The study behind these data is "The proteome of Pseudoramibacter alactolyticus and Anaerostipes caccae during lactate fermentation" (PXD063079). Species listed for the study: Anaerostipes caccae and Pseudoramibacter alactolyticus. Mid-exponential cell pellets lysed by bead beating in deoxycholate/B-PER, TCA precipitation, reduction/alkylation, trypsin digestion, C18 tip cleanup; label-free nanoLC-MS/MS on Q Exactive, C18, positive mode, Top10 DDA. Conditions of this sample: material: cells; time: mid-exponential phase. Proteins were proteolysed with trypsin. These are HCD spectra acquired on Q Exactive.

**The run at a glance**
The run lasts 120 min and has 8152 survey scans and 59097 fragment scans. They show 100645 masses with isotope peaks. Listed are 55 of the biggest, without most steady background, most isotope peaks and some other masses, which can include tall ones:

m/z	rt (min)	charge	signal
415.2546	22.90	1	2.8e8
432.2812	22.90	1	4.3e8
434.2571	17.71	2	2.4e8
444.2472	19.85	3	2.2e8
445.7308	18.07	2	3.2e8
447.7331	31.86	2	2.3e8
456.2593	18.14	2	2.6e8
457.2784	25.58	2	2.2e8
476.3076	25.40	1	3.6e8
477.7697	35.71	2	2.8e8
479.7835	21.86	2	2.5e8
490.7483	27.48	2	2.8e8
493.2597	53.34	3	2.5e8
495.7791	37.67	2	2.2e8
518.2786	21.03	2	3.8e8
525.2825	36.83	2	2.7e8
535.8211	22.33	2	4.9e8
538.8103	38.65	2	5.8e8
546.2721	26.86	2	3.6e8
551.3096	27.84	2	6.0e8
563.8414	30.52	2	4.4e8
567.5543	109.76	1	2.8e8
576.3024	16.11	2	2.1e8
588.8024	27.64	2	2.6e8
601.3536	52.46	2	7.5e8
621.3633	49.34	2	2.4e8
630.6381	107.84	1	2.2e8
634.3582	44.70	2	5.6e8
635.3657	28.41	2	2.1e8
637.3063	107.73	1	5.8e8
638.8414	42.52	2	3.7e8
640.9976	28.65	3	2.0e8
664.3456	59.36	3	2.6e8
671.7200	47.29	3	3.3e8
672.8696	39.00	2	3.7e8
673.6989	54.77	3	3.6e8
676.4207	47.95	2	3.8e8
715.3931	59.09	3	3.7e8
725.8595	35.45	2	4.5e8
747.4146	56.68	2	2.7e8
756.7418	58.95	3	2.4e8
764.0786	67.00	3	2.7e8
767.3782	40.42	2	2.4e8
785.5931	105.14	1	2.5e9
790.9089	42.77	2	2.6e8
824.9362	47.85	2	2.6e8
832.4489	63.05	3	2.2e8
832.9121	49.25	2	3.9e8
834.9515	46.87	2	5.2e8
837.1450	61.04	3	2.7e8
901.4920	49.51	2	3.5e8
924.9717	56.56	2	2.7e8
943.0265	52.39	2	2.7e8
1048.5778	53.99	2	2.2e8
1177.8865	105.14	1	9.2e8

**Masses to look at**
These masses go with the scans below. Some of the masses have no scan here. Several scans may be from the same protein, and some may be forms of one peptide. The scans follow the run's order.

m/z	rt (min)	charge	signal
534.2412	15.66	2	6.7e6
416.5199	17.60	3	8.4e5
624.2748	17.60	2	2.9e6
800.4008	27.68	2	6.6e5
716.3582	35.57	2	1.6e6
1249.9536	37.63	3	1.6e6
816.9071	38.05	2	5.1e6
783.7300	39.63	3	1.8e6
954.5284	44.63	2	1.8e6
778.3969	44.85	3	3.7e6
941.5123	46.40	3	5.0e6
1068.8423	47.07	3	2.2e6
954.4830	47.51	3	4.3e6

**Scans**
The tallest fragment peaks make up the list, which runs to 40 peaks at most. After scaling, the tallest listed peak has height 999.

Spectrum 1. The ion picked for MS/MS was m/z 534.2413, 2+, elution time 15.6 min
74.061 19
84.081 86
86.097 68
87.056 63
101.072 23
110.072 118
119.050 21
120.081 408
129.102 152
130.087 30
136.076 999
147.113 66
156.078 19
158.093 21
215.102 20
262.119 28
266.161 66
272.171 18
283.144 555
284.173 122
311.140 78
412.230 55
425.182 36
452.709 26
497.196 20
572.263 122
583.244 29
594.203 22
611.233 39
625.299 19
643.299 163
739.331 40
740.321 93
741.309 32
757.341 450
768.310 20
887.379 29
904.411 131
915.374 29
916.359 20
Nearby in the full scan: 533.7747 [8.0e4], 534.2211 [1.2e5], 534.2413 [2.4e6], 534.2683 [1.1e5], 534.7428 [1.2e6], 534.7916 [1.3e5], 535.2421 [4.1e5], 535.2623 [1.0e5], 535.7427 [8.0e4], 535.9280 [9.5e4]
Explained peaks: 147.11 = y1 +K, 284.17 = y2 +H, 412.23 = y4 +GA, 572.26 = y5 +C[Carbamidomethyl], 643.30 = y6 +A, 757.34 = y7 +N, 904.41 = y8 +F, 452.71 = y8 2+, 311.14 = b2 +YF, 425.18 = b3 +N, 129.10 = y1-H2O, 130.09 = y1-NH3, 266.16 = y2-H2O, 740.32 = y7-NH3, 887.38 = y8-NH3, 283.14 = a2, 262.12 = internal FN, 84.08 = immonium K-NH3, 87.06 = immonium N, 110.07 = immonium H, 120.08 = immonium F, 136.08 = immonium Y
Candidates, best first: {"YFNAC[Carbamidomethyl]GAHK": "99%"}
Protein: UDP-glucose 4-epimerase (galE, B0MBH8, Anaerostipes caccae)

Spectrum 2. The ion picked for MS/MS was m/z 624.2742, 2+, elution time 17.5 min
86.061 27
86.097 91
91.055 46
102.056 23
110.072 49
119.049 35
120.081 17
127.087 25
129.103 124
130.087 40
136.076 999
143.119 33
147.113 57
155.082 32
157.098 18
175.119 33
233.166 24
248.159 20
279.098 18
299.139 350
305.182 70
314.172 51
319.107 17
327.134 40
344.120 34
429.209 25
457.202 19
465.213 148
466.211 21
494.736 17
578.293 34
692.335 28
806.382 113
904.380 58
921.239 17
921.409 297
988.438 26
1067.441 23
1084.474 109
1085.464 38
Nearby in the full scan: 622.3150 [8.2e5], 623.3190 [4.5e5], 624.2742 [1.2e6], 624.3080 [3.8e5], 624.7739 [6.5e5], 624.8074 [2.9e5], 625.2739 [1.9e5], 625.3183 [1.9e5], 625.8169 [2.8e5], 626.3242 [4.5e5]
Explained peaks: 147.11 = y1 +K, 248.16 = y2 +T, 305.18 = y3 +G, 465.21 = y4 +C[Carbamidomethyl], 578.29 = y5 +L, 692.34 = y6 +N, 806.38 = y7 +N, 921.41 = y8 +D, 1084.47 = y9 +Y, 327.13 = b2 +YY, 129.10 = y1-H2O, 130.09 = y1-NH3, 904.38 = y8-NH3, 1067.44 = y9-NH3, 299.14 = a2, 279.10 = internal YD, 319.11 = internal C[Carbamidomethyl]GT, 344.12 = internal DNN, 457.20 = internal DNNL, 86.10 = immonium L/I, 136.08 = immonium Y
Candidates, best first: {"YYDNNLC[Carbamidomethyl]GTK": "99%"}
Protein: UDP-glucose 4-epimerase (galE, B0MBH8, Anaerostipes caccae)

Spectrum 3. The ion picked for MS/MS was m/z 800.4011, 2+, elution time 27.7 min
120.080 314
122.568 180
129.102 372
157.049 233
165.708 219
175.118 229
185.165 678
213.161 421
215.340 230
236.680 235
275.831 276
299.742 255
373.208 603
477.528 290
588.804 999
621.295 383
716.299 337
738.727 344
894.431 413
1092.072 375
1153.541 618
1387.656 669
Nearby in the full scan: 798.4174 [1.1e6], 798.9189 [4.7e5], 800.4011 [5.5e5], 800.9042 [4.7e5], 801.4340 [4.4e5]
Explained peaks: 373.21 = y3 +PEK, 894.43 = y8, 1153.54 = y11 +STA, 1387.66 = y13 +FS, 213.16 = b2 +IV, 129.10 = y1-H2O, 185.17 = a2, 120.08 = immonium F
Candidates, best first: {"IVFSSTAATYGEPEK": "90%"}
Protein: UDP-glucose 4-epimerase (galE, B0MBH8, Anaerostipes caccae)

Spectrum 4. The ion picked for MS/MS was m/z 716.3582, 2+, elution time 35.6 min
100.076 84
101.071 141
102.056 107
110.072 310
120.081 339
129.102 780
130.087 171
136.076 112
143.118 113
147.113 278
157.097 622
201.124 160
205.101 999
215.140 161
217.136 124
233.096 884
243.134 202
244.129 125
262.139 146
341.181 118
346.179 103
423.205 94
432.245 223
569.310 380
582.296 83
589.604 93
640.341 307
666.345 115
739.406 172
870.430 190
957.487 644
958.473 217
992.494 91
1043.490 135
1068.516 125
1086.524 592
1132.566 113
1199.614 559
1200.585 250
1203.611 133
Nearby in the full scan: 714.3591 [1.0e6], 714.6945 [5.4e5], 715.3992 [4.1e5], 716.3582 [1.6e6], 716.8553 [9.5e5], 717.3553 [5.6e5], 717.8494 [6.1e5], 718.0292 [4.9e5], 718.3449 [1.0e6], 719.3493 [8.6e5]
Explained peaks: 147.11 = y1 +K, 262.14 = y2 +D, 432.25 = y4 +GI, 569.31 = y5 +H, 640.34 = y6 +A, 739.41 = y7 +V, 957.49 = y9 +SM, 1086.52 = y10 +E, 1199.61 = y11 +L, 233.10 = b2 +TM, 346.18 = b3 +L, 129.10 = y1-H2O, 130.09 = y1-NH3, 244.13 = y2-H2O, 1068.52 = y10-H2O, 205.10 = a2, 215.14 = internal LE-CO, 243.13 = internal LE, 102.06 = immonium E, 110.07 = immonium H
Candidates, best first: {"TMLESMVAHGIDK": "90%"}
Protein: UDP-glucose 4-epimerase (galE, B0MBH8, Anaerostipes caccae)

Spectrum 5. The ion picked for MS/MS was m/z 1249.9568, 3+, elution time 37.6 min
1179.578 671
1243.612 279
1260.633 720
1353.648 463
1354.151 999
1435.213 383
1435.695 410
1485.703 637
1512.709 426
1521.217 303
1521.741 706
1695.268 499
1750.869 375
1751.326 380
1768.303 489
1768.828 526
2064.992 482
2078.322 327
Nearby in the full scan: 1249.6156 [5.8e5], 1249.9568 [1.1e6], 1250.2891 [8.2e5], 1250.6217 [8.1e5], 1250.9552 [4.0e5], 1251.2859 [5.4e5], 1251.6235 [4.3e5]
Explained peaks: 2064.99 = y18, 1353.65 = y24 2+, 1485.70 = y26 2+ +TY, 1521.22 = y27 2+ +A, 1512.71 = y27-NH3 2+, 1243.61 = precursor-H2O 3+, 1354.15 = y24 2+ 13C
Candidates, best first: {"IVFSSTAATYGEPEKTPILETDRTEPTNTYGETK isolated at M+1": "60%"}
Protein: UDP-glucose 4-epimerase (galE, B0MBH8, Anaerostipes caccae), if the peptide is right

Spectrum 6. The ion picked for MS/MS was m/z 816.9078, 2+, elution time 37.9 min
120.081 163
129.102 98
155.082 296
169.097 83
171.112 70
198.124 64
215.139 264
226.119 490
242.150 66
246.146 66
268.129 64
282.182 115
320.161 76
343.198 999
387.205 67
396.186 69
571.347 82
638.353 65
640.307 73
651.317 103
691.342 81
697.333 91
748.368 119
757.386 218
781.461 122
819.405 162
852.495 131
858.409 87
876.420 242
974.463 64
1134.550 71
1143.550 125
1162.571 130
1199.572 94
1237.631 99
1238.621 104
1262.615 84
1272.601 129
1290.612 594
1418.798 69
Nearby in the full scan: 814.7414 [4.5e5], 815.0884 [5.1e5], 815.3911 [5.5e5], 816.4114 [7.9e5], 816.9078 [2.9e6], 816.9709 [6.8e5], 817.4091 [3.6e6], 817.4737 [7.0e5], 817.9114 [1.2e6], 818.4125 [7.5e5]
Explained peaks: no ion series assigned
Candidates, best first: unknown

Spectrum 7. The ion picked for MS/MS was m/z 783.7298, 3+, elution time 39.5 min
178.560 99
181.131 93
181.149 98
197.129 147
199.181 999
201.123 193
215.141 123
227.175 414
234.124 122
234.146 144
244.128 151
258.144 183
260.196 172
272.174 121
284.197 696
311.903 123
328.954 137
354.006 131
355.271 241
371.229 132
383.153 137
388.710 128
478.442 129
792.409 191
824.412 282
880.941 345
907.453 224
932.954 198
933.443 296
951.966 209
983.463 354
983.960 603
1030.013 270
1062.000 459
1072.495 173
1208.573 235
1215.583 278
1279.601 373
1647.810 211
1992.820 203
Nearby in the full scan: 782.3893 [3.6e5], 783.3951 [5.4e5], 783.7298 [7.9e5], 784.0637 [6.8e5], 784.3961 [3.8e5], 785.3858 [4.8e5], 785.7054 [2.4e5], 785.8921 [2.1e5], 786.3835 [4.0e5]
Explained peaks: 260.20 = y2 +LK, 1208.57 = y10, 1279.60 = y11 +A, 1647.81 = y15, 824.41 = y15 2+, 983.46 = y18 2+ +TGC[Carbamidomethyl], 227.18 = b2 +LL, 284.20 = b3 +G, 792.41 = y15-CH4SO 2+, 199.18 = a2, 258.14 = internal GVT, 371.23 = internal LGVT, 983.96 = y18 2+ 13C
Candidates, best first: {"LLGVTGC[Carbamidomethyl]PTGIAHTYM[Oxidation]AEEALK isolated at M+1": "85%"}
Protein: Phosphotransferase system, EIIC (ANACAC_01957, B0MEG2, Anaerostipes caccae)

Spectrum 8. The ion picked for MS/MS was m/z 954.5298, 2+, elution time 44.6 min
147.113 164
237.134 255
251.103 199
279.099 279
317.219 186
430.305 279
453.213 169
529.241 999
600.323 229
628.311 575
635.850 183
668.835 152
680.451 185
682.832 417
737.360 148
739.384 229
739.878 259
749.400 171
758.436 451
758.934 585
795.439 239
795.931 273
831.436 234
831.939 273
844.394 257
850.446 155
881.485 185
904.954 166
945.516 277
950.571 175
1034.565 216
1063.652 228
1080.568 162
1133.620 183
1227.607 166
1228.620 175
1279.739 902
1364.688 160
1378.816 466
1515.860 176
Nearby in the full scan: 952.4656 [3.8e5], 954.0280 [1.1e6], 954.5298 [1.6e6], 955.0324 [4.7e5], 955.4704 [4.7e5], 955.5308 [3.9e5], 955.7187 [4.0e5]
Explained peaks: 147.11 = y1 +K, 317.22 = y3 +AV, 430.31 = y4 +L, 680.45 = y6 +HI, 950.57 = y9 +AQA, 1063.65 = y10 +L, 1279.74 = y12 +TD, 1378.82 = y13 +V, 1515.86 = y14 +H, 758.44 = y14 2+, 279.10 = b2 +DY, 529.24 = b4 +IH, 628.31 = b5 +V, 844.39 = b7 +TD, 1227.61 = b11, 682.83 = b12 2+ +H, 739.38 = b13 2+ +I, 795.93 = b14 2+ +L, 831.44 = b15 2+ +A, 251.10 = a2, 945.52 = precursor-NH3 2+, 237.13 = internal HV, 453.21 = internal HVTD, 758.93 = y14 2+ 13C, 831.94 = b15 2+ 13C, 1228.62 = b11 13C
Candidates, best first: {"DYIHVTDLAQAHILAVK isolated at M+1": "99%"}
Protein: UDP-glucose 4-epimerase (galE, B0MBH8, Anaerostipes caccae)

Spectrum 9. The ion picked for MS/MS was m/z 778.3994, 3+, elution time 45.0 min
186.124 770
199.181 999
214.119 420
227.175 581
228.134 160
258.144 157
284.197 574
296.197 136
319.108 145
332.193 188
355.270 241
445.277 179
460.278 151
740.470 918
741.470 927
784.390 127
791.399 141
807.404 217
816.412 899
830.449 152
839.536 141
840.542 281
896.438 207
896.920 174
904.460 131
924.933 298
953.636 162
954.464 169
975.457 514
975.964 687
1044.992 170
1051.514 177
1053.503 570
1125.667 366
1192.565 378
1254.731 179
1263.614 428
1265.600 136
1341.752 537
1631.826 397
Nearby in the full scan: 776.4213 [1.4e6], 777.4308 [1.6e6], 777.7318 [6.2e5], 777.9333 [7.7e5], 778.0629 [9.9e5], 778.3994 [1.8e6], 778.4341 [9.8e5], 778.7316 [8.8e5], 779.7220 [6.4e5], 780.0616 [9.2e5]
Explained peaks: 460.28 = y4, 791.40 = y7 +MAE, 954.46 = y8 +Y, 1192.57 = y10 +HT, 1263.61 = y11 +A, 1631.83 = y15, 816.41 = y15 2+, 896.44 = y16 2+ +C[Carbamidomethyl], 924.93 = y17 2+ +G, 975.46 = y18 2+ +T, 1053.50 = y20 2+ +GV, 227.18 = b2 +LL, 284.20 = b3 +G, 807.40 = y15-H2O 2+, 1044.99 = y20-NH3 2+, 199.18 = a2, 258.14 = internal GVT, 319.11 = internal TGC[Carbamidomethyl], 975.96 = y18 2+ 13C
Candidates, best first: {"LLGVTGC[Carbamidomethyl]PTGIAHTYMAEEALK isolated at M+1": "99%"}
Protein: Phosphotransferase system, EIIC (ANACAC_01957, B0MEG2, Anaerostipes caccae)

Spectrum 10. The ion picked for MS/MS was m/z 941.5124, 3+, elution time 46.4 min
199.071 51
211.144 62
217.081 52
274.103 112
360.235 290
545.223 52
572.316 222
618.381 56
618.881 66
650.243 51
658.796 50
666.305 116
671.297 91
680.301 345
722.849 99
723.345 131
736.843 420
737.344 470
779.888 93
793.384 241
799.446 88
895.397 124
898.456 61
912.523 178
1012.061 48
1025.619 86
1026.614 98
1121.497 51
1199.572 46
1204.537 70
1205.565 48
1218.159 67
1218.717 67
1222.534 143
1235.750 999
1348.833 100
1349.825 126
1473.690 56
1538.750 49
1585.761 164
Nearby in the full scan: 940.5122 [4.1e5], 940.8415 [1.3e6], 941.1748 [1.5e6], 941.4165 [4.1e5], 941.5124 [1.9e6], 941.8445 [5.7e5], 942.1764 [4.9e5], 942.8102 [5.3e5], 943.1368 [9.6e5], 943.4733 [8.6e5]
Explained peaks: 360.24 = y3 +GKR, 572.32 = y5 +PN[Deamidated], 799.45 = y7 +QV, 912.52 = y8 +L, 1025.62 = y9 +I, 1235.75 = y11 +PL, 618.38 = y11 2+, 1348.83 = y12 +I, 274.10 = b3 +SGE, 895.40 = b9, 1121.50 = b11 +PE, 1222.53 = b12 +T, 680.30 = b13 2+ +H, 736.84 = b14 2+ +L, 1585.76 = b15 +I, 793.38 = b15 2+, 898.46 = b17 2+ +PL, 1218.72 = y11-NH3, 1012.06 = y18-NH3 2+, 1204.54 = b12-H2O, 671.30 = b13-H2O 2+, 211.14 = internal IP, 618.88 = y11 2+ 13C, 737.34 = b14 2+ 13C, 1026.61 = y9 13C
Candidates, best first: {"SGEIGEAHNPETHLIPLILQVPN[Deamidated]GKR isolated at M+2": "90%"}
Protein: UDP-glucose 4-epimerase (galE, B0MBH8, Anaerostipes caccae)

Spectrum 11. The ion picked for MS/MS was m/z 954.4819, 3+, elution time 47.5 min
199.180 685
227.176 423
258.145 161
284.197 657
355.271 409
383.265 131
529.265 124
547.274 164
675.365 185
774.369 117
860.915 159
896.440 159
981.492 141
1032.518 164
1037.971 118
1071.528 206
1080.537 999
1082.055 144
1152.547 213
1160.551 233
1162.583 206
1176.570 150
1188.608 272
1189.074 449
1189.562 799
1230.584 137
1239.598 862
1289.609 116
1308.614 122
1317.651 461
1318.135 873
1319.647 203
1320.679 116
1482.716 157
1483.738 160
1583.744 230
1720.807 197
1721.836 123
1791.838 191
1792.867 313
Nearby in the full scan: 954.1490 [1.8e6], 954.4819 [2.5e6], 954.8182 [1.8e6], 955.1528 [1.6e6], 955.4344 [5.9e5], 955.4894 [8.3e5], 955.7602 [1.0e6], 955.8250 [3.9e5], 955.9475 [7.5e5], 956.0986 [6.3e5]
Explained peaks: 547.27 = y5, 675.37 = y6 +K, 1188.61 = y11, 1319.65 = y12 +M, 1482.72 = y13 +Y, 1583.74 = y14 +T, 1720.81 = y15 +H, 860.92 = y15 2+, 1791.84 = y16 +A, 896.44 = y16 2+, 981.49 = y18 2+ +GI, 1080.54 = y20 2+ +PT, 1160.55 = y21 2+ +C[Carbamidomethyl], 1189.07 = y22 2+ +G, 1239.60 = y23 2+ +T, 1317.65 = y25 2+ +GV, 227.18 = b2 +LL, 284.20 = b3 +G, 383.27 = b4 +V, 258.15 = y2-H2O, 529.27 = y5-H2O, 1071.53 = y20-H2O 2+, 1230.58 = y23-H2O 2+, 1308.61 = y25-H2O 2+, 199.18 = a2, 355.27 = a4
Candidates, best first: {"LLGVTGC[Carbamidomethyl]PTGIAHTYMAEEALKEAAEK isolated at M+1": "99%"}
Protein: Phosphotransferase system, EIIC (ANACAC_01957, B0MEG2, Anaerostipes caccae)

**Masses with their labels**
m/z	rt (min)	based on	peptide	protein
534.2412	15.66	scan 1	YFNAC[Carbamidomethyl]GAHK	galE
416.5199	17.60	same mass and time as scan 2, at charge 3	YYDNNLC[Carbamidomethyl]GTK	galE
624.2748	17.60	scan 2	YYDNNLC[Carbamidomethyl]GTK	galE
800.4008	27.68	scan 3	IVFSSTAATYGEPEK	galE
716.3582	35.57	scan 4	TMLESMVAHGIDK	galE
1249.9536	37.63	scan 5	IVFSSTAATYGEPEKTPILETDRTEPTNTYGETK isolated at M+1 (uncertain)	galE, if the peptide is right
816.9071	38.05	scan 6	no label	-
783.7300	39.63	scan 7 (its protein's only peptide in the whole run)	LLGVTGC[Carbamidomethyl]PTGIAHTYM[Oxidation]AEEALK isolated at M+1	Phosphotransferase system, EIIC (B0MEG2) (rests on one peptide)
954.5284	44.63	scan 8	DYIHVTDLAQAHILAVK isolated at M+1	galE
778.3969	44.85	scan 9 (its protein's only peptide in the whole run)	LLGVTGC[Carbamidomethyl]PTGIAHTYMAEEALK isolated at M+1	Phosphotransferase system, EIIC (B0MEG2) (rests on one peptide)
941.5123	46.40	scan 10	SGEIGEAHNPETHLIPLILQVPN[Deamidated]GKR isolated at M+2	galE
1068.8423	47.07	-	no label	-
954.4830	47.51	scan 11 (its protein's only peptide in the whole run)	LLGVTGC[Carbamidomethyl]PTGIAHTYMAEEALKEAAEK isolated at M+1	Phosphotransferase system, EIIC (B0MEG2) (rests on one peptide)

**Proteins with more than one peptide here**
- Scans 1, 2, 3, 4, 8 and 10: 6 peptides of UDP-glucose 4-epimerase (galE, B0MBH8, Anaerostipes caccae). These scans cover residues 90-127, 169-203 and 223-239 of its 245 residues. Scan 5 may belong here too.
- Scans 7, 9 and 11: 2 peptides of Phosphotransferase system, EIIC (ANACAC_01957, B0MEG2, Anaerostipes caccae). These scans cover residues 4-30 of its 461 residues.